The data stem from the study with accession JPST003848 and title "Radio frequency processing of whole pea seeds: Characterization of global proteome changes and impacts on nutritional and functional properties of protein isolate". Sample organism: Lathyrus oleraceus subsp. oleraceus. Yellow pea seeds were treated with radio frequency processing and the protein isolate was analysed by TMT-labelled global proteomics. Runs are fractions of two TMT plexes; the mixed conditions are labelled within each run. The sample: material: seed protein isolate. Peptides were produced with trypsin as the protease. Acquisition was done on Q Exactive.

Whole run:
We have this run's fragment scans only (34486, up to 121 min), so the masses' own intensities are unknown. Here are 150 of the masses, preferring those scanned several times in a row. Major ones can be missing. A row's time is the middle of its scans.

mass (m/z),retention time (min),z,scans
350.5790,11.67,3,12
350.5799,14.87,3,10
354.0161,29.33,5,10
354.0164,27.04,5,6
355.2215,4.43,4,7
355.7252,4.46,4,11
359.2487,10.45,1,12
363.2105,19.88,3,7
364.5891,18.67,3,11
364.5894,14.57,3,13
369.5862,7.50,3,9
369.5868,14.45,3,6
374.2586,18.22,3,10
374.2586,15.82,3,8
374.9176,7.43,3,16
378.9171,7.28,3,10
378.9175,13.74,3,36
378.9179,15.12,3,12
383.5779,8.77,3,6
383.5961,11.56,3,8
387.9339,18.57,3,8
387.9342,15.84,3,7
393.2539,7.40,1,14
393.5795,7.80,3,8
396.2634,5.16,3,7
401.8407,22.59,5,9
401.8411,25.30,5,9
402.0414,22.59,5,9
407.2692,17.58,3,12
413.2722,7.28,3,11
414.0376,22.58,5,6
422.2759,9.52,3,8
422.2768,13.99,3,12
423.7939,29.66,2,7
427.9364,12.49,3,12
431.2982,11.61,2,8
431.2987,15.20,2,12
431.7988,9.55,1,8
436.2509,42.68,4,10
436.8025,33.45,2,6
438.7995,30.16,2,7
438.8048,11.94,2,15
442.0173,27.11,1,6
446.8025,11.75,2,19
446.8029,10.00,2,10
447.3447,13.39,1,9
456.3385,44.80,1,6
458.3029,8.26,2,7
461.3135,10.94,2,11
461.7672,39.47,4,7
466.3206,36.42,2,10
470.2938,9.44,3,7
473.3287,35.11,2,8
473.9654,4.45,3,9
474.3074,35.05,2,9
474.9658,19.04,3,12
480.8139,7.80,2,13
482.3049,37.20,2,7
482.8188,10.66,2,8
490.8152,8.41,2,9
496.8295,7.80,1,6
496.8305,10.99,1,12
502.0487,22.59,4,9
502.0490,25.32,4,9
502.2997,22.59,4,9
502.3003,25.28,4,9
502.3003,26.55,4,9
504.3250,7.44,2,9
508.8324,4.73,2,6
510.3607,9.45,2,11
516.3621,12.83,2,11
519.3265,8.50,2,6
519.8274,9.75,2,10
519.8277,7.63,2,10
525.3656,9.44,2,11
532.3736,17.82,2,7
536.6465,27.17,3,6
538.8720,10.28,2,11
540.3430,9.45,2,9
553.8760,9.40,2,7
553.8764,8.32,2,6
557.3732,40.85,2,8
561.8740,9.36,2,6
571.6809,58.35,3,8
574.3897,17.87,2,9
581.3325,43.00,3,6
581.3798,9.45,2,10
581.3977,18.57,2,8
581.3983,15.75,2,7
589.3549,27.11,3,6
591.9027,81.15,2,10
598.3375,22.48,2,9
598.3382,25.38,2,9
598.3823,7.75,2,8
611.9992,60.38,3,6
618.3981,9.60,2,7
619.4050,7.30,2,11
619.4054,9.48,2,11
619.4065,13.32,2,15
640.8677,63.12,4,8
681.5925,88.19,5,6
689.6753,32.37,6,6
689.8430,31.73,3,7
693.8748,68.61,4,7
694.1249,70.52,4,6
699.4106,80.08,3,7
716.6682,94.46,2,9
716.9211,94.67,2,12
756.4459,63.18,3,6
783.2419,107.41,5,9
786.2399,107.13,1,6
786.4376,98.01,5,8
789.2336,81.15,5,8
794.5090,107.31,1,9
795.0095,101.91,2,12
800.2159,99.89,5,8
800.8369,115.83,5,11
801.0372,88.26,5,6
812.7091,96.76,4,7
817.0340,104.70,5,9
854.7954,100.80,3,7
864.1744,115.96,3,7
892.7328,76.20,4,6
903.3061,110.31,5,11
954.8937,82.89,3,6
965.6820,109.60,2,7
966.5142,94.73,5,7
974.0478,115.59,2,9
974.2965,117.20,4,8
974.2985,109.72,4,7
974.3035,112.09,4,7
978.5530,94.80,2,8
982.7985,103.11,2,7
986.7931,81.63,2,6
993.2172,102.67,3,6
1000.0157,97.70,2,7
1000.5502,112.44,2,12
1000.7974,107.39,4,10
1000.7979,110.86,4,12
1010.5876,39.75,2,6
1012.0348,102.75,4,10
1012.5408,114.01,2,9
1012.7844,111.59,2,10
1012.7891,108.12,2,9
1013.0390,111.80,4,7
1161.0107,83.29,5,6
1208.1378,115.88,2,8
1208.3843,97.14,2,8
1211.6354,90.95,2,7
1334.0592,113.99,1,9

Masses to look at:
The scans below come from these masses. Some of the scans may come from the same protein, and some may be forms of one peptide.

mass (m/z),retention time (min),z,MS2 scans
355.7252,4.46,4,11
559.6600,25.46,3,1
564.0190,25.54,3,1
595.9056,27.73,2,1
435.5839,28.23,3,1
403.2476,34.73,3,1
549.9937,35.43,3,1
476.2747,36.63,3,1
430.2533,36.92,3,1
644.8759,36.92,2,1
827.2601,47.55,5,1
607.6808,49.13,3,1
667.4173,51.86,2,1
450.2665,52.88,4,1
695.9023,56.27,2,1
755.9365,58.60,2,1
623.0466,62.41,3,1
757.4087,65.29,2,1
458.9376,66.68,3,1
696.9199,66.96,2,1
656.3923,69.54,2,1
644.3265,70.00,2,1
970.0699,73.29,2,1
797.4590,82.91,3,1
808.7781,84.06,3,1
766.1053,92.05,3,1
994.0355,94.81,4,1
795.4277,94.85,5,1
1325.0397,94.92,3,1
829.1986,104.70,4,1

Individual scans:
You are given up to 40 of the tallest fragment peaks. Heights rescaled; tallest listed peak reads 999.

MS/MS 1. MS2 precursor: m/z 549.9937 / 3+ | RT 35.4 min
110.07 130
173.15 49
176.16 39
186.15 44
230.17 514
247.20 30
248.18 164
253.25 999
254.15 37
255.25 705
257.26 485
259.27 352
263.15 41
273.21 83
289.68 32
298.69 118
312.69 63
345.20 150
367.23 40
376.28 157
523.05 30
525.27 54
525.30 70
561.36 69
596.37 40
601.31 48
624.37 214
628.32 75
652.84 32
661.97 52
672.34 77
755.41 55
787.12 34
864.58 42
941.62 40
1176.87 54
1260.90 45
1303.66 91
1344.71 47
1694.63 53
Top hit: unknown

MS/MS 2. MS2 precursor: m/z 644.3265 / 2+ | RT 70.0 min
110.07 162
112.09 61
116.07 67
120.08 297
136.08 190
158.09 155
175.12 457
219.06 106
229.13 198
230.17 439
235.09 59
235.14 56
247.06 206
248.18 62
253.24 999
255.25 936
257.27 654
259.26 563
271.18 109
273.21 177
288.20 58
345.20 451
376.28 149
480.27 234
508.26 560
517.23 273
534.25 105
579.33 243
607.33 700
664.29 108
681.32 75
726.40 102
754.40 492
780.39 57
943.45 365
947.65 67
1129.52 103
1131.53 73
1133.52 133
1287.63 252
Top hit: [+229.1629]-DYVFPC[+45.9877]LR, very likely, 90%
From: argininosuccinate synthase (KIW84_042023, A0A9D4XBQ5)
Interpreted peaks: immonium R-NH3 112.09, immonium F 120.08, immonium Y 136.08, y1-NH3 158.09, y1 175.12, int PC[+45.9877]-CO 219.06, tag ion 230.17, int PC[+45.9877] 247.06, y2-NH3 271.18, y2 288.20, b1 345.20, a2 480.27, b2 508.26, y4-NH3 517.23, y4 534.25, a3 579.33, b3 607.33, y5-NH3 664.29, y5 681.32, a4 726.40, b4 754.40, y6 780.39, y7 943.45, prec 1287.63

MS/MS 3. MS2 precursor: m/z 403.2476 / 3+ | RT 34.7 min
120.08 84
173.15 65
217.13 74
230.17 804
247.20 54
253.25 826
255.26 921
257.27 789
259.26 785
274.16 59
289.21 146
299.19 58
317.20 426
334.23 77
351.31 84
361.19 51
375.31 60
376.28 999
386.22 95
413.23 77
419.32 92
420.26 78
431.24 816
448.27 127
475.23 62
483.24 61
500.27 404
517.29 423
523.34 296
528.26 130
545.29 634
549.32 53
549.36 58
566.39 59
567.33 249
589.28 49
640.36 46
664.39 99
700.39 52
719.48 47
Top hit: unknown

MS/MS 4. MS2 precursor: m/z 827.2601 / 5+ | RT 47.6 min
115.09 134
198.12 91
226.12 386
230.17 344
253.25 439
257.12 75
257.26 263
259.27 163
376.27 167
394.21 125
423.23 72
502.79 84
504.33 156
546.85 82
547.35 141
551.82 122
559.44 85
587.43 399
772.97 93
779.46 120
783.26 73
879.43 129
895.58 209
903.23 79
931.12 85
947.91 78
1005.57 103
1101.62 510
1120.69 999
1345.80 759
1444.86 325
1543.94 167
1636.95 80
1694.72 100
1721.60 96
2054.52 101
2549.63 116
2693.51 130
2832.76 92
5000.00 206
Top hit: (tmt)-K(tmt)PPNPQPQVVQQPPAQTQQQPQQPPQFQQK(tmt), very likely, 90%
From: PB1 domain-containing protein (KIW84_066001, A0A9D5A842)
Interpreted peaks: int PQ-CO 198.12, int PQ 226.12, tag ion 230.17, int QQ 257.12, y1 376.27, int QPPA 394.21, y6++ 502.79, y2 504.33, a1 559.44, b1 587.43, y4 779.46, b4 895.58, y7 1101.62, b6 1120.69, b8 1345.80, b9 1444.86, b10 1543.94

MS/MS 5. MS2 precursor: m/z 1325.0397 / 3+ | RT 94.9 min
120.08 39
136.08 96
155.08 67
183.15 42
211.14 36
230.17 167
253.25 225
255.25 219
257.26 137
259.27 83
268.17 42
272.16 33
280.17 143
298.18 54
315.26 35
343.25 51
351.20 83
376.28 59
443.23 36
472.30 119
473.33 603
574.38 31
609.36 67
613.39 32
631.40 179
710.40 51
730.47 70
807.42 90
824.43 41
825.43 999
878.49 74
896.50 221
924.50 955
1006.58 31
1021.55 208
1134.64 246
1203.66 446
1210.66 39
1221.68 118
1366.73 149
Top hit: (tmt)-IEHTDVPLSYYTGILGTPGLTAYAGFFEVGTPK(tmt), near certain, 99%
From: Enoyl reductase (ER) domain-containing protein (KIW84_046206, A0A9D4XLA9)
Interpreted peaks: immonium F 120.08, immonium Y 136.08, int PG 155.08, int PL-CO 183.15, int PL 211.14, tag ion 230.17, int PGL 268.17, int TGI 272.16, int PLS-H2O 280.17, int PLS 298.18, a1 315.26, b1 343.25, y1 376.28, b2 472.30, y2 473.33, y3 574.38, b3 609.36, y4-H2O 613.39, y4 631.40, b4 710.40, y5 730.47, b5-H2O 807.42, b5 825.43, a6 896.50, b6 924.50, y7 1006.58, b7 1021.55, b8 1134.64, b9-H2O 1203.66, y9 1210.66, b9 1221.68, b10-H2O 1366.73

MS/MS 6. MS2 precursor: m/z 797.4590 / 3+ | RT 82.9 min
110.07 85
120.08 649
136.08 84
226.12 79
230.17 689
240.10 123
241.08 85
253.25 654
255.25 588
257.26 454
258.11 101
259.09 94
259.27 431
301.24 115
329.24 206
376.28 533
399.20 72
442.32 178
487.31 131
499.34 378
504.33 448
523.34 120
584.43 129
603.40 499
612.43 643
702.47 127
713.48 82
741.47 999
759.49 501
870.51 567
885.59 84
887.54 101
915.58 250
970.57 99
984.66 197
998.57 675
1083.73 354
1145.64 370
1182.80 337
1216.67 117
Top hit: (tmt)-VLGIEEQFAQMGVGVVQK(tmt), near certain, 99%
From: PB1 domain-containing protein (KIW84_066001, A0A9D5A842)
Interpreted peaks: immonium F 120.08, tag ion 230.17, int EQ-H2O 240.10, int EE-H2O 241.08, int EQ 258.11, int EE 259.09, a1 301.24, b1 329.24, y1 376.28, b2 442.32, y2-NH3 487.31, b3 499.34, y2 504.33, a4 584.43, y3 603.40, b4 612.43, y4 702.47, a5 713.48, b5 741.47, y5 759.49, b6 870.51, y7 915.58, a7 970.57, b7 998.57, b8 1145.64, b9 1216.67

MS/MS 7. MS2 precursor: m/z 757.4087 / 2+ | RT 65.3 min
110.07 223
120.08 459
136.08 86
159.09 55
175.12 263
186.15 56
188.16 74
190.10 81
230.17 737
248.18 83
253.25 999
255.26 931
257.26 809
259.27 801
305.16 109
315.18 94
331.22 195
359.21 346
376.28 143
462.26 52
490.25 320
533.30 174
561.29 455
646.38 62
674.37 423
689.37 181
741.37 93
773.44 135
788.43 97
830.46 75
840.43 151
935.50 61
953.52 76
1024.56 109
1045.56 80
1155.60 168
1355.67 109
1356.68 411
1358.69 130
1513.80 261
Top hit: (tmt)-EMAIVGGTGFFR, near certain, 99%
From: Dirigent protein (KIW84_055998, A0A9D5AKH9)
Interpreted peaks: immonium F 120.08, y1 175.12, tag ion 230.17, y2-NH3 305.16, a1 331.22, b1 359.21, a2 462.26, b2 490.25, a3 533.30, b3 561.29, a4 646.38, b4 674.37, y7 741.37, b5 773.44, b6 830.46, y8 840.43, y9-H2O 935.50, y9 953.52, y10 1024.56, b9 1045.56, y11 1155.60, prec 1513.80

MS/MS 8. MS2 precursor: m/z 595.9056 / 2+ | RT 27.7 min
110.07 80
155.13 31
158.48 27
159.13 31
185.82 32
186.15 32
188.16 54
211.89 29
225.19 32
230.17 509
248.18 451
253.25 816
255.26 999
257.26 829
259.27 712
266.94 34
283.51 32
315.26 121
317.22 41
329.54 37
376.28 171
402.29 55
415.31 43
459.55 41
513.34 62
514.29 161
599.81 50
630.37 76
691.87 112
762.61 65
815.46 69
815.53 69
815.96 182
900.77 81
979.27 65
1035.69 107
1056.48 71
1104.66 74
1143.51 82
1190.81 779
Top hit: unidentified

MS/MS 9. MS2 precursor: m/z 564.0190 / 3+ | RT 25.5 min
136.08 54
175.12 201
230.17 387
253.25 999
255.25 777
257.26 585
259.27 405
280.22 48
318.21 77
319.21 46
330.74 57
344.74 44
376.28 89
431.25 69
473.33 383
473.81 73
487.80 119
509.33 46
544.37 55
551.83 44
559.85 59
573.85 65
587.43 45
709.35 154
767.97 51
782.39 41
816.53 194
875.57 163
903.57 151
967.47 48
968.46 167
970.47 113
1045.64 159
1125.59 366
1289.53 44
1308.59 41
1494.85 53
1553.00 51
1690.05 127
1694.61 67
Top hit: (tmt)-K(tmt)TQSAATAPK(tmt), near certain, 99%
From: Histone H2A (KIW84_057372, A0A9D4X5R6)
Interpreted peaks: tag ion 230.17, b2++ 344.74, y1 376.28, y2 473.33, b5++ 487.80, y3 544.37, b7++ 573.85, b1 587.43, b3 816.53, a4 875.57, b4 903.57, b6 1045.64, prec 1690.05

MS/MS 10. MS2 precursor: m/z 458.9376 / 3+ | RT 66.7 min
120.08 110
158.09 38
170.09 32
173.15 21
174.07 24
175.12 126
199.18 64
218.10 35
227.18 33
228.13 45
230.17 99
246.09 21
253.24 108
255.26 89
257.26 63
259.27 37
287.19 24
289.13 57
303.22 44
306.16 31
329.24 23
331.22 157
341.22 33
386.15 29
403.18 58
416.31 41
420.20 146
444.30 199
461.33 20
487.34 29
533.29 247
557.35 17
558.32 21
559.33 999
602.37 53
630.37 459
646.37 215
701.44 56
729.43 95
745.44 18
Top hit: (tmt)-TLDAVLLNMR, near certain, 99%
From: Enoyl reductase (ER) domain-containing protein (KIW84_046206, A0A9D4XLA9)
Interpreted peaks: y1-NH3 158.09, y1 175.12, int LL-CO 199.18, int NM-CO 218.10, int LL 227.18, int LN 228.13, tag ion 230.17, int NM 246.09, y2-NH3 289.13, a1 303.22, y2 306.16, b1 331.22, int LLN 341.22, y3-NH3 403.18, a2 416.31, y3 420.20, b2 444.30, y4 533.29, b3 559.33, a4 602.37, b4 630.37, y5 646.37, a5 701.44, b5 729.43, y6 745.44

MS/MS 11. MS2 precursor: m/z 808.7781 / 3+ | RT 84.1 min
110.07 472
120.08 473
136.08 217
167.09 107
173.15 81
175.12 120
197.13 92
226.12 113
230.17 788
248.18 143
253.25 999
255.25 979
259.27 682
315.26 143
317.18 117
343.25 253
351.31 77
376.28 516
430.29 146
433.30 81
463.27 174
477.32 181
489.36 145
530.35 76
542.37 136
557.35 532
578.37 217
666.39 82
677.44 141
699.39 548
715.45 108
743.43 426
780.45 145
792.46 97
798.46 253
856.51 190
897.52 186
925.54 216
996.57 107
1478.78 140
Top hit: (tmt)-IVDWISAAGGSAGAFDVTTK(tmt), very likely, 90%
From: alpha-amylase (KIW84_043901, A0A9D5AVA4)
Interpreted peaks: immonium F 120.08, tag ion 230.17, a1 315.26, b1 343.25, y1 376.28, y2 477.32, b3 557.35, y3 578.37, y4 677.44, b4 743.43, y5 792.46, b5 856.51, b6-H2O 925.54, b7-H2O 996.57

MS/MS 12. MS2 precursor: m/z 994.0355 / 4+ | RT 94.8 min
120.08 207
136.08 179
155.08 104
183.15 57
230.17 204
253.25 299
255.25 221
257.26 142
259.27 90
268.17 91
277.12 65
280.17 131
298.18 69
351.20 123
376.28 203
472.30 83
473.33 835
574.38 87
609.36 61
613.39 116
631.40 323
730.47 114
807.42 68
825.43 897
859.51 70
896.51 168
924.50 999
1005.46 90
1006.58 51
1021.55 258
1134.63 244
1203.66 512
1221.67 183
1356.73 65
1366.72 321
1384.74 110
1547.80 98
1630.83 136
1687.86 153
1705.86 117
The same neutral mass as scan 5, at another charge and at about the same time. Recurring here: scan 5's b8, b9, y1, y2, y3, y4, y5 and y7.
Top hit: (tmt)-IEHTDVPLSYYTGILGTPGLTAYAGFFEVGTPK(tmt), near certain, 99%
From: Enoyl reductase (ER) domain-containing protein (KIW84_046206, A0A9D4XLA9)
Interpreted peaks: immonium F 120.08, immonium Y 136.08, int PG 155.08, tag ion 230.17, int PGL 268.17, int FE 277.12, int PLS-H2O 280.17, int PLS 298.18, y1 376.28, b2 472.30, y2 473.33, y3 574.38, b3 609.36, y4-H2O 613.39, y4 631.40, y5 730.47, b5-H2O 807.42, b5 825.43, y6 859.51, a6 896.51, b6 924.50, y7 1006.58, b7 1021.55, b8 1134.63, b9-H2O 1203.66, b9 1221.67, a10 1356.73, b10-H2O 1366.72, b10 1384.74, b11 1547.80, b12-H2O 1630.83, b13-H2O 1687.86, b13 1705.86

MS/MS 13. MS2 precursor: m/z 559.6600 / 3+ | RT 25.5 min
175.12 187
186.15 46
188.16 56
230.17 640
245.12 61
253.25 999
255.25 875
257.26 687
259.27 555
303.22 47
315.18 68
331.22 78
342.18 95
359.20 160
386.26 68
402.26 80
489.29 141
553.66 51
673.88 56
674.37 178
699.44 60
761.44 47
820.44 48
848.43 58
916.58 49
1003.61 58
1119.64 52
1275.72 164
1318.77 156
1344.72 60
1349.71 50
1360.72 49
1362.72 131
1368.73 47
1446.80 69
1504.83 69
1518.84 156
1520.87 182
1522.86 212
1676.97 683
Top hit: (tmt)-TASANSSIK(tmt)PSR, near certain, 99%
From: PB1 domain-containing protein (KIW84_066001, A0A9D5A842)
Interpreted peaks: y1 175.12, tag ion 230.17, y2-NH3 245.12, a1 303.22, b1 331.22, y3-NH3 342.18, y3 359.20, b2 402.26, b3 489.29, prec-H2O+++ 553.66, y11++ 673.88, b5 674.37, y4-NH3 699.44, a7 820.44, b7 848.43, y6 916.58, y7 1003.61, y10 1275.72, b9 1318.77, prec 1676.97

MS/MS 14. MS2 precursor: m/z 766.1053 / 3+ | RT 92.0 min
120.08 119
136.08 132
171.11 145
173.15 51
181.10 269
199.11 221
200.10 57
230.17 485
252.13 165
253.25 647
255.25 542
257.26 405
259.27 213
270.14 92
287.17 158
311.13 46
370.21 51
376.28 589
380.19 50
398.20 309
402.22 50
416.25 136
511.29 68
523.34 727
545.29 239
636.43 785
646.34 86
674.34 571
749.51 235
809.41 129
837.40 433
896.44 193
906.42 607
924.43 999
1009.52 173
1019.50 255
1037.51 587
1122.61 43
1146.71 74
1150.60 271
Top hit: (tmt)-WEEYSLIPTAQILFK(tmt), near certain, 99%
From: a variant or close relative of Enoyl reductase (ER) domain-containing protein (KIW84_046206, A0A9D4XLA9)
Interpreted peaks: immonium F 120.08, immonium Y 136.08, int PT-CO 171.11, int PT-H2O 181.10, int PT 199.11, int AQ 200.10, tag ion 230.17, int PTA-H2O 252.13, int PTA 270.14, y1 376.28, int PTAQ 398.20, b1 416.25, int PTAQI 511.29, y2 523.34, b2 545.29, y3 636.43, a3 646.34, b3 674.34, y4 749.51, a4 809.41, b4 837.40, a5 896.44, b5-H2O 906.42, b5 924.43, a6 1009.52, b6-H2O 1019.50, b6 1037.51, a7 1122.61, y8 1146.71, b7 1150.60

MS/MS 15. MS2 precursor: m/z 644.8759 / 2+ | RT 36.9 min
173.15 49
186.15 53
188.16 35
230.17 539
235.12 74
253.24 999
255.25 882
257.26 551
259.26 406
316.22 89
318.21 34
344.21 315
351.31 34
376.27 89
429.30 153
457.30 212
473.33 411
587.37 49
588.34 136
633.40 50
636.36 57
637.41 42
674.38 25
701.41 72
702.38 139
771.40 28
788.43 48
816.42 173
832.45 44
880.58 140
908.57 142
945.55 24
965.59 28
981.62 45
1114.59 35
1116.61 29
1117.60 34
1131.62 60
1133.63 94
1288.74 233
Top hit: (tmt)-NLMNNPK(tmt), near certain, 99%
From: Enoyl reductase (ER) domain-containing protein (KIW84_046206, A0A9D4XLA9)
Interpreted peaks: tag ion 230.17, a1 316.22, b1 344.21, y1 376.27, a2 429.30, b2 457.30, y2 473.33, y3 587.37, b3 588.34, prec-NH3++ 636.36, a4 674.38, y4 701.41, b4 702.38, a5 788.43, b5 816.42, y5 832.45, y6 945.55, prec 1288.74

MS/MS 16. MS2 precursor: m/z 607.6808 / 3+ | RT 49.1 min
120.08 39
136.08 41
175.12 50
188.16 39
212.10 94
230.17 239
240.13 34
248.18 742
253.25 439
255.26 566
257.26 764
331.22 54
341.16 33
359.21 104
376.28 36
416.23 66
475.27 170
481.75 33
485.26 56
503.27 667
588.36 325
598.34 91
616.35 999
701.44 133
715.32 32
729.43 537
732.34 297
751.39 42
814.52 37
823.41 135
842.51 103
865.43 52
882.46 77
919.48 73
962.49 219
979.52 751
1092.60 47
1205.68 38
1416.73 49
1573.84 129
Top hit: (tmt)-TLDAVLLN(-nh3)MRIHGR, long shot, 30%
From: Enoyl reductase (ER) domain-containing protein (KIW84_046206, A0A9D4XLA9), if the peptide is right
Interpreted peaks: y1 175.12, tag ion 230.17, b1 331.22, y8-NH3++ 481.75, a5 701.44, b5 729.43, a6 814.52, b6 842.51, y8-NH3 962.49, y8 979.52, y9 1092.60

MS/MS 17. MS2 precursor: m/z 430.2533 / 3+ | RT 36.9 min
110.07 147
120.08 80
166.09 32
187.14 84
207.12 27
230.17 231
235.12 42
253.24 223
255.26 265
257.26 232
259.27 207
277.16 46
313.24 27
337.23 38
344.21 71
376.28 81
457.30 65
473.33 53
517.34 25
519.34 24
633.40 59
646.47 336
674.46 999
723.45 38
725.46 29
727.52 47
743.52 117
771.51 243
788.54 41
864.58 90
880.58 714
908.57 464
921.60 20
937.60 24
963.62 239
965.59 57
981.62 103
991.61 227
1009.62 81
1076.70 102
Same neutral mass as scan 15, in a different charge state and at about the same time. Recurring here: scan 15's b1, b2, y1 and y2.
Top hit: (tmt)-NLMNNPK(tmt), very likely, 90%
From: Enoyl reductase (ER) domain-containing protein (KIW84_046206, A0A9D4XLA9)
Interpreted peaks: tag ion 230.17, b1 344.21, y1 376.28, b2 457.30, y2 473.33

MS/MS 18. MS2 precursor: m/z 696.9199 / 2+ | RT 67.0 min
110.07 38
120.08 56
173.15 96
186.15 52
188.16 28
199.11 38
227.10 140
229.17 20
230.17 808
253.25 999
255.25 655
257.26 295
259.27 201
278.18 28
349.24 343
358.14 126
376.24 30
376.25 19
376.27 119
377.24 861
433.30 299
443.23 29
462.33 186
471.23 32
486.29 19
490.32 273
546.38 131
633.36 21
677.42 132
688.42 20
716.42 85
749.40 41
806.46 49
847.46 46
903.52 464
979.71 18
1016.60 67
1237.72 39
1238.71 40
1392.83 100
Top hit: (tmt)-FIPEMIGK(tmt), near certain, 99%
From: Small ribosomal subunit protein eS1 (KIW84_046421, A0A9D5AY71)
Interpreted peaks: immonium F 120.08, int PE-CO 199.11, int PE 227.10, tag ion 230.17, a1 349.24, int PEM 358.14, y1 376.27, b1 377.24, y2 433.30, a2 462.33, int IPEM 471.23, b2 490.32, y3 546.38, y4 677.42, a4 688.42, b4 716.42, y5 806.46, b5 847.46, y6 903.52, y7 1016.60, prec 1392.83

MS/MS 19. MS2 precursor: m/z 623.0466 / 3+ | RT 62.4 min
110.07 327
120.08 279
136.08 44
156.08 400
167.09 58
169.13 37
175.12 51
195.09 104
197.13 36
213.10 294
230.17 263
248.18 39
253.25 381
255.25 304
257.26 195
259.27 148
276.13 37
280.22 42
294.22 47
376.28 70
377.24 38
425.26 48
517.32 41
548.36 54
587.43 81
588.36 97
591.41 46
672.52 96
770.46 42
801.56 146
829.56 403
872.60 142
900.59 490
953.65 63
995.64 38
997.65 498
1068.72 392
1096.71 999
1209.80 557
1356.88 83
Top hit: (tmt)-K(tmt)IEAPVLFQGIGH, near certain, 99%
From: Dolichyl-diphosphooligosaccharide--protein glycosyltransferase 48 kDa subunit (KIW84_074332, A0A9D4VS27)
Interpreted peaks: immonium H 110.07, immonium F 120.08, y1 156.08, int PV-CO 169.13, y2-H2O 195.09, int PV 197.13, y2 213.10, tag ion 230.17, int FQ 276.13, b1++ 294.22, b1 587.43, a2 672.52, a3 801.56, b3 829.56, a4 872.60, b4 900.59, b5 997.65, a6 1068.72, b6 1096.71, b7 1209.80

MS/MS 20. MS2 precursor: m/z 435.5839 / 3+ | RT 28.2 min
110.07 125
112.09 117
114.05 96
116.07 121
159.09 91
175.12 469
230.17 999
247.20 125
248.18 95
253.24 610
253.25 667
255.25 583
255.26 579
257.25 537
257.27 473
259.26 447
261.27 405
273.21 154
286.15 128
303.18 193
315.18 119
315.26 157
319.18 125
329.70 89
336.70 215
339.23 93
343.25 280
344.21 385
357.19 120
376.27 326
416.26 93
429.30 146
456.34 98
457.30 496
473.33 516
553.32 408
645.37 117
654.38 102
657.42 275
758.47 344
Against scan 17, the neutral mass is about 15.99 Da heavier. Shared peaks include scan 17's b1, b2, y1 and y2.
Top hit: (tmt)-NLM(ox)NNPK(tmt), very likely, 95%
From: Enoyl reductase (ER) domain-containing protein (KIW84_046206, A0A9D4XLA9)
Interpreted peaks: tag ion 230.17, b1 344.21, y1 376.27, a2 429.30, b2 457.30, y2 473.33, b4-CH4SO 654.38

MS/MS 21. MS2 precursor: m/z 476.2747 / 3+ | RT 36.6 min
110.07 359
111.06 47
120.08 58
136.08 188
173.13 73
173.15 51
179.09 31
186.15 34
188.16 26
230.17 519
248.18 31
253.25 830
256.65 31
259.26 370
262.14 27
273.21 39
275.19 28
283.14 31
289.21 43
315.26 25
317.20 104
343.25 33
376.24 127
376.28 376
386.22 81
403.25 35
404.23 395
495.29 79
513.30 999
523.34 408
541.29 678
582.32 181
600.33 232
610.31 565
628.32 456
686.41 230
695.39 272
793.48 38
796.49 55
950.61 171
Top hit: (tmt)-SSHSLYFK(tmt), near certain, 99%
From: Dolichyl-diphosphooligosaccharide--protein glycosyltransferase 48 kDa subunit (KIW84_074332, A0A9D4VS27)
Interpreted peaks: immonium H 110.07, immonium F 120.08, immonium Y 136.08, tag ion 230.17, b3-H2O++ 262.14, a1 289.21, b1 317.20, a2 376.24, y1 376.28, b2-H2O 386.22, b2 404.23, a3 513.30, y2 523.34, b3 541.29, a4 600.33, b4-H2O 610.31, b4 628.32, y3 686.41

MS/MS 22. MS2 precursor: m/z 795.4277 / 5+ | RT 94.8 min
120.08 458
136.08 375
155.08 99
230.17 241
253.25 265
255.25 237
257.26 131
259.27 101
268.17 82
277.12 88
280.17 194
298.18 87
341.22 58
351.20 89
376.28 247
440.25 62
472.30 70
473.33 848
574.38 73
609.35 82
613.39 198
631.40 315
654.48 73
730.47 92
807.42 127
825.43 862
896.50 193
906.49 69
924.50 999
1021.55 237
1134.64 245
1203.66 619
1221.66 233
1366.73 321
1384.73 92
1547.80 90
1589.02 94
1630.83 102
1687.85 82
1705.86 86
The same neutral mass as scan 5, in a different charge state and at about the same time. The peaks in common include scan 5's b7, b8, b9, y1, y2, y3, y4 and y5.
Top hit: (tmt)-IEHTDVPLSYYTGILGTPGLTAYAGFFEVGTPK(tmt), very likely, 90%
From: Enoyl reductase (ER) domain-containing protein (KIW84_046206, A0A9D4XLA9)
Interpreted peaks: immonium F 120.08, immonium Y 136.08, int PG 155.08, tag ion 230.17, int PGL 268.17, int FE 277.12, int PLS-H2O 280.17, int PLS 298.18, int GILG 341.22, y1 376.28, int PGLTA 440.25, b2 472.30, y2 473.33, y3 574.38, b3 609.35, y4-H2O 613.39, y4 631.40, y5 730.47, b5-H2O 807.42, b5 825.43, a6 896.50, b6-H2O 906.49, b6 924.50, b7 1021.55, b8 1134.64, b9-H2O 1203.66, b9 1221.66, b10-H2O 1366.73, b10 1384.73, b11 1547.80, b12-H2O 1630.83, b13-H2O 1687.85, b13 1705.86

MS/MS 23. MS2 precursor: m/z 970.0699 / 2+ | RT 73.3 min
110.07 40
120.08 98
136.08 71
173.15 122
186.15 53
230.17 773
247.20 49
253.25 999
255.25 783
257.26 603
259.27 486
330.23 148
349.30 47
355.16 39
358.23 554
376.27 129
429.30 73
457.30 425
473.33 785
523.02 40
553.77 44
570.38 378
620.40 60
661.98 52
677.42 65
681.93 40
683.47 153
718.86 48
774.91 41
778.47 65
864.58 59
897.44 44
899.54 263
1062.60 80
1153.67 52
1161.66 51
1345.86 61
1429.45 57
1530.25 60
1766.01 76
Top hit: (tmt)-QVILTDYVTGFPK(tmt), near certain, 99%
From: a variant or close relative of Enoyl reductase (ER) domain-containing protein (KIW84_046206, A0A9D4XLA9)
Interpreted peaks: immonium F 120.08, immonium Y 136.08, tag ion 230.17, a1 330.23, b1 358.23, y1 376.27, a2 429.30, b2 457.30, y2 473.33, b3 570.38, y3 620.40, y4 677.42, b4 683.47, y5 778.47, b6 899.54, b7 1062.60, b8 1161.66

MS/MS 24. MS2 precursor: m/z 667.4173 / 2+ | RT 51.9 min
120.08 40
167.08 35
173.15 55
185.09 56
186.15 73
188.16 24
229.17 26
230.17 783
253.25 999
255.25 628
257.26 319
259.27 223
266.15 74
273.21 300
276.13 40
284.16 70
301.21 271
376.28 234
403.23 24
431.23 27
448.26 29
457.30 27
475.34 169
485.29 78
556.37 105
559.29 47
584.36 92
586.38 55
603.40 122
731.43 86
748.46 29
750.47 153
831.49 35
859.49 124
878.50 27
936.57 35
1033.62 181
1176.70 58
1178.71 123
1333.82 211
Top hit: (tmt)-APSVFQVK(tmt), near certain, 99%
From: Small ribosomal subunit protein eS1 (KIW84_046421, A0A9D5AY71)
Interpreted peaks: immonium F 120.08, tag ion 230.17, int PSV-H2O 266.15, a1 273.21, int PSV 284.16, b1 301.21, y1 376.28, int PSVF 431.23, a3 457.30, y2 475.34, b3 485.29, a4 556.37, int PSVFQ 559.29, b4 584.36, y3-NH3 586.38, y3 603.40, b5 731.43, y4 750.47, a6 831.49, b6 859.49, y6 936.57, y7 1033.62, prec 1333.82

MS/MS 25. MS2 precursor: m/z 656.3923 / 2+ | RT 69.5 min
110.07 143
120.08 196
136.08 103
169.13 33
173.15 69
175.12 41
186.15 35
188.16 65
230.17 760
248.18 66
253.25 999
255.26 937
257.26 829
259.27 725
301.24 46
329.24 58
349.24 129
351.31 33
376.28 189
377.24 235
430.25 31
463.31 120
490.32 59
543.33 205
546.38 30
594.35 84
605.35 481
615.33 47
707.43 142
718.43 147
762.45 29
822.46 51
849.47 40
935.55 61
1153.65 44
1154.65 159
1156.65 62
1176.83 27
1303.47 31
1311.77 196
Top hit: (tmt)-FLDLMSK(tmt), near certain, 99%
From: Calcium-binding protein cml13 (KIW84_025253, A0A9D5B8R2)
Interpreted peaks: immonium F 120.08, tag ion 230.17, a1 349.24, y1 376.28, b1 377.24, y2 463.31, b2 490.32, y3 594.35, b3 605.35, y4 707.43, b4 718.43, y5 822.46, b5 849.47, y6 935.55, prec 1311.77

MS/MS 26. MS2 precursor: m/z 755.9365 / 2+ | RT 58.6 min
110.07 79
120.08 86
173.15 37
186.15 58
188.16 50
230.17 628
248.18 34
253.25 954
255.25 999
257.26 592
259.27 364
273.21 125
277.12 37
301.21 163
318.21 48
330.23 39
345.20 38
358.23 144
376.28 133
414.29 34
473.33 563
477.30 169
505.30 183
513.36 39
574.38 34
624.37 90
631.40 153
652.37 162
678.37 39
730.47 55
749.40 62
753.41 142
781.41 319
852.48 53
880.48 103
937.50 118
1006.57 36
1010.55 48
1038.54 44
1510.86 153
Compared with scan 5, the neutral mass is about 2462.24 Da lighter. The peaks in common include scan 5's y1, y2, y3, y4, y5 and y7.
Top hit: (tmt)-AGFFEVGTPK(tmt), near certain, 99%
From: Enoyl reductase (ER) domain-containing protein (KIW84_046206, A0A9D4XLA9)
Interpreted peaks: immonium F 120.08, tag ion 230.17, a1 273.21, b1 301.21, a2 330.23, b2 358.23, y1 376.28, y2 473.33, a3 477.30, b3 505.30, y3 574.38, a4 624.37, y4 631.40, b4 652.37, y5 730.47, a5 753.41, b5 781.41, a6 852.48, b6 880.48, b7 937.50, y7 1006.57, a8 1010.55, b8 1038.54, prec 1510.86

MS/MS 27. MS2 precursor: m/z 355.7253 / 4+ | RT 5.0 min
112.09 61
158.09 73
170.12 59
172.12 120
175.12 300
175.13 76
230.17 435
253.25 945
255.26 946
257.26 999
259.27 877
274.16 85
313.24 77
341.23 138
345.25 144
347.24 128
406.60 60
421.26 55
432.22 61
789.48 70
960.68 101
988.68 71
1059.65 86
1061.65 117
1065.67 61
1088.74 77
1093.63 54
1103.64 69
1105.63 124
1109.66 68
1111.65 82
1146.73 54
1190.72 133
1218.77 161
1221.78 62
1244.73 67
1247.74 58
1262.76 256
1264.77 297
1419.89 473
Top hit: no reliable match

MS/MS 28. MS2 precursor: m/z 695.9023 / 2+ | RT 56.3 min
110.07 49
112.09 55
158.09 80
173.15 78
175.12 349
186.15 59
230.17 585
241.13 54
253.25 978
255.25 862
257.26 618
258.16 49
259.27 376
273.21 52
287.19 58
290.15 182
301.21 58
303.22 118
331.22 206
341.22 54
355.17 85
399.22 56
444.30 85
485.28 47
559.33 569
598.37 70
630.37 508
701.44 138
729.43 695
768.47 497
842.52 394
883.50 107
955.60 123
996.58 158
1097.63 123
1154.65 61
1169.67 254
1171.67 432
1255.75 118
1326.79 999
Compared with scan 10, this peptide measures about 16.00 Da heavier. The peaks in common include scan 10's b1, b2, b3, b4, b5 and y1.
Top hit: (tmt)-TLDAVLLNM(ox)R, near certain, 99%
From: Enoyl reductase (ER) domain-containing protein (KIW84_046206, A0A9D4XLA9)
Interpreted peaks: immonium R-NH3 112.09, y1-NH3 158.09, y1 175.12, tag ion 230.17, y2-CH4SO 258.16, a1 303.22, b1 331.22, int LLN 341.22, int LDAV 399.22, b2 444.30, y4-CH4SO 485.28, b3 559.33, y5-CH4SO 598.37, b4 630.37, a5 701.44, b5 729.43, y7-CH4SO 768.47, b6 842.52, y8-CH4SO 883.50, b7 955.60, y9-CH4SO 996.58

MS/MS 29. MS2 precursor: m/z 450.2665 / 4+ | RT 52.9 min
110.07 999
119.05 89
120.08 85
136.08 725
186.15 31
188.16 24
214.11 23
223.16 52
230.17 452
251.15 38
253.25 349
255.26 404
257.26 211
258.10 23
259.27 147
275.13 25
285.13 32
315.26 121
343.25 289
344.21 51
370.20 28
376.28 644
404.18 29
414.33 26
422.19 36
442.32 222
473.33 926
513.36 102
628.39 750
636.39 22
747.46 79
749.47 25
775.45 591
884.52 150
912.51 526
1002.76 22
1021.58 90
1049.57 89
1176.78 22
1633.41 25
Top hit: (tmt)-IVADFHHLYPK(tmt), near certain, 99%
From: Enoyl reductase (ER) domain-containing protein (KIW84_046206, A0A9D4XLA9)
Interpreted peaks: immonium H 110.07, immonium F 120.08, immonium Y 136.08, int HL-CO 223.16, tag ion 230.17, int HL 251.15, int HH 275.13, int FH 285.13, a1 315.26, b1 343.25, y1 376.28, a2 414.33, int FHH 422.19, b2 442.32, y2 473.33, b3 513.36, b4 628.39, y3 636.39, a5 747.46, y4 749.47, b5 775.45, a6 884.52, b6 912.51, a7 1021.58, b7 1049.57

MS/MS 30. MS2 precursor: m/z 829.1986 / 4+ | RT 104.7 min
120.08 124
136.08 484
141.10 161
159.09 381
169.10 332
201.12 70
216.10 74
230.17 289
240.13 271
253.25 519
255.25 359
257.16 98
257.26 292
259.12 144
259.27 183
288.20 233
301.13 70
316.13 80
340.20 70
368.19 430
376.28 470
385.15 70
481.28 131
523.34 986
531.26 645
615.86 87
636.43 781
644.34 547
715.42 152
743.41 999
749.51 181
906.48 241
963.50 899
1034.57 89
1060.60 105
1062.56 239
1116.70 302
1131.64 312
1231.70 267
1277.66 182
Top hit: (tmt)-EGDLVYGVTNWEEYSLIPAAQIIFK(tmt), near certain, 99%
From: Enoyl reductase (ER) domain-containing protein (KIW84_046206, A0A9D4XLA9)
Interpreted peaks: immonium F 120.08, immonium Y 136.08, int PA-CO 141.10, immonium W 159.09, int PA 169.10, int VT 201.12, int TN 216.10, tag ion 230.17, int PAA 240.13, int NW 301.13, int WE 316.13, int PAAQ 368.19, y1 376.28, int PAAQI 481.28, y2 523.34, b3 531.26, y3 636.43, b4 644.34, a5 715.42, b5 743.41, y4 749.51, b6 906.48, b7 963.50, a8 1034.57, b8 1062.56, y8 1116.70, b10 1277.66

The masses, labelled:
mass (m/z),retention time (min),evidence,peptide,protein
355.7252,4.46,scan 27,unassigned,-
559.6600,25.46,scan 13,(tmt)-TASANSSIK(tmt)PSR,PB1 domain-containing protein (A0A9D5A842)
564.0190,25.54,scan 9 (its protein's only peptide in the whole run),(tmt)-K(tmt)TQSAATAPK(tmt),Histone H2A (A0A9D4X5R6) (rests on one peptide)
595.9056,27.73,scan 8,unassigned,-
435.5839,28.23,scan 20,(tmt)-NLM(ox)NNPK(tmt),Enoyl reductase (ER) domain-containing protein (A0A9D4XLA9)
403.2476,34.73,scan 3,unassigned,-
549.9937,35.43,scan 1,unassigned,-
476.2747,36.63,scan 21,(tmt)-SSHSLYFK(tmt),Dolichyl-diphosphooligosaccharide--protein glycosyltransferase 48 kDa subunit (A0A9D4VS27)
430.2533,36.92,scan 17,(tmt)-NLMNNPK(tmt),Enoyl reductase (ER) domain-containing protein (A0A9D4XLA9)
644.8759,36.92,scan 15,(tmt)-NLMNNPK(tmt),Enoyl reductase (ER) domain-containing protein (A0A9D4XLA9)
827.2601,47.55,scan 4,(tmt)-K(tmt)PPNPQPQVVQQPPAQTQQQPQQPPQFQQK(tmt),PB1 domain-containing protein (A0A9D5A842)
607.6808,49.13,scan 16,(tmt)-TLDAVLLN(-nh3)MRIHGR (only a guess),"Enoyl reductase (ER) domain-containing protein (A0A9D4XLA9), if the peptide is right"
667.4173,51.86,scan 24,(tmt)-APSVFQVK(tmt),Small ribosomal subunit protein eS1 (A0A9D5AY71)
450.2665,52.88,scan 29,(tmt)-IVADFHHLYPK(tmt),Enoyl reductase (ER) domain-containing protein (A0A9D4XLA9)
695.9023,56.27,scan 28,(tmt)-TLDAVLLNM(ox)R,Enoyl reductase (ER) domain-containing protein (A0A9D4XLA9)
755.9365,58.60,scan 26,(tmt)-AGFFEVGTPK(tmt),Enoyl reductase (ER) domain-containing protein (A0A9D4XLA9)
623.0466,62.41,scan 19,(tmt)-K(tmt)IEAPVLFQGIGH,Dolichyl-diphosphooligosaccharide--protein glycosyltransferase 48 kDa subunit (A0A9D4VS27)
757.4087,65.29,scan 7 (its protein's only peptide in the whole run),(tmt)-EMAIVGGTGFFR,Dirigent protein (A0A9D5AKH9) (rests on one peptide)
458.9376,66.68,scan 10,(tmt)-TLDAVLLNMR,Enoyl reductase (ER) domain-containing protein (A0A9D4XLA9)
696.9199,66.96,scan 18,(tmt)-FIPEMIGK(tmt),Small ribosomal subunit protein eS1 (A0A9D5AY71)
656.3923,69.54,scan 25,(tmt)-FLDLMSK(tmt),Calcium-binding protein cml13 (A0A9D5B8R2)
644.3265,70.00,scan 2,[+229.1629]-DYVFPC[+45.9877]LR,argininosuccinate synthase (A0A9D4XBQ5)
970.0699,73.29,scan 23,(tmt)-QVILTDYVTGFPK(tmt),a variant or close relative of Enoyl reductase (ER) domain-containing protein (A0A9D4XLA9)
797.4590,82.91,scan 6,(tmt)-VLGIEEQFAQMGVGVVQK(tmt),PB1 domain-containing protein (A0A9D5A842)
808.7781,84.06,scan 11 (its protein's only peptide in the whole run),(tmt)-IVDWISAAGGSAGAFDVTTK(tmt),alpha-amylase (A0A9D5AVA4) (rests on one peptide)
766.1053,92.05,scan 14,(tmt)-WEEYSLIPTAQILFK(tmt),a variant or close relative of Enoyl reductase (ER) domain-containing protein (A0A9D4XLA9)
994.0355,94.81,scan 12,(tmt)-IEHTDVPLSYYTGILGTPGLTAYAGFFEVGTPK(tmt),Enoyl reductase (ER) domain-containing protein (A0A9D4XLA9)
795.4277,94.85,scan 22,(tmt)-IEHTDVPLSYYTGILGTPGLTAYAGFFEVGTPK(tmt),Enoyl reductase (ER) domain-containing protein (A0A9D4XLA9)
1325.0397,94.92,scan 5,(tmt)-IEHTDVPLSYYTGILGTPGLTAYAGFFEVGTPK(tmt),Enoyl reductase (ER) domain-containing protein (A0A9D4XLA9)
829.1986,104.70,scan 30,(tmt)-EGDLVYGVTNWEEYSLIPAAQIIFK(tmt),Enoyl reductase (ER) domain-containing protein (A0A9D4XLA9)

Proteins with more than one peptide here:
- Scans 4, 6 and 13: 3 peptides of PB1 domain-containing protein (KIW84_066001, A0A9D5A842). These scans cover residues 142-153, 302-319 and 378-407 of its 762 residues.
- Scans 5, 10, 12, 14, 15, 17, 20, 22, 23, 26, 28, 29 and 30: 8 peptides of Enoyl reductase (ER) domain-containing protein (KIW84_046206, A0A9D4XLA9) or of its close relatives. Scan 16 may belong here too.
- Scans 18 and 24: 2 peptides of Small ribosomal subunit protein eS1 (KIW84_046421, A0A9D5AY71). These scans cover residues 71-78 and 225-232 of its 298 residues.
- Scans 19 and 21: 2 peptides of Dolichyl-diphosphooligosaccharide--protein glycosyltransferase 48 kDa subunit (KIW84_074332, A0A9D4VS27). These scans cover residues 40-47 and 173-185 of its 433 residues.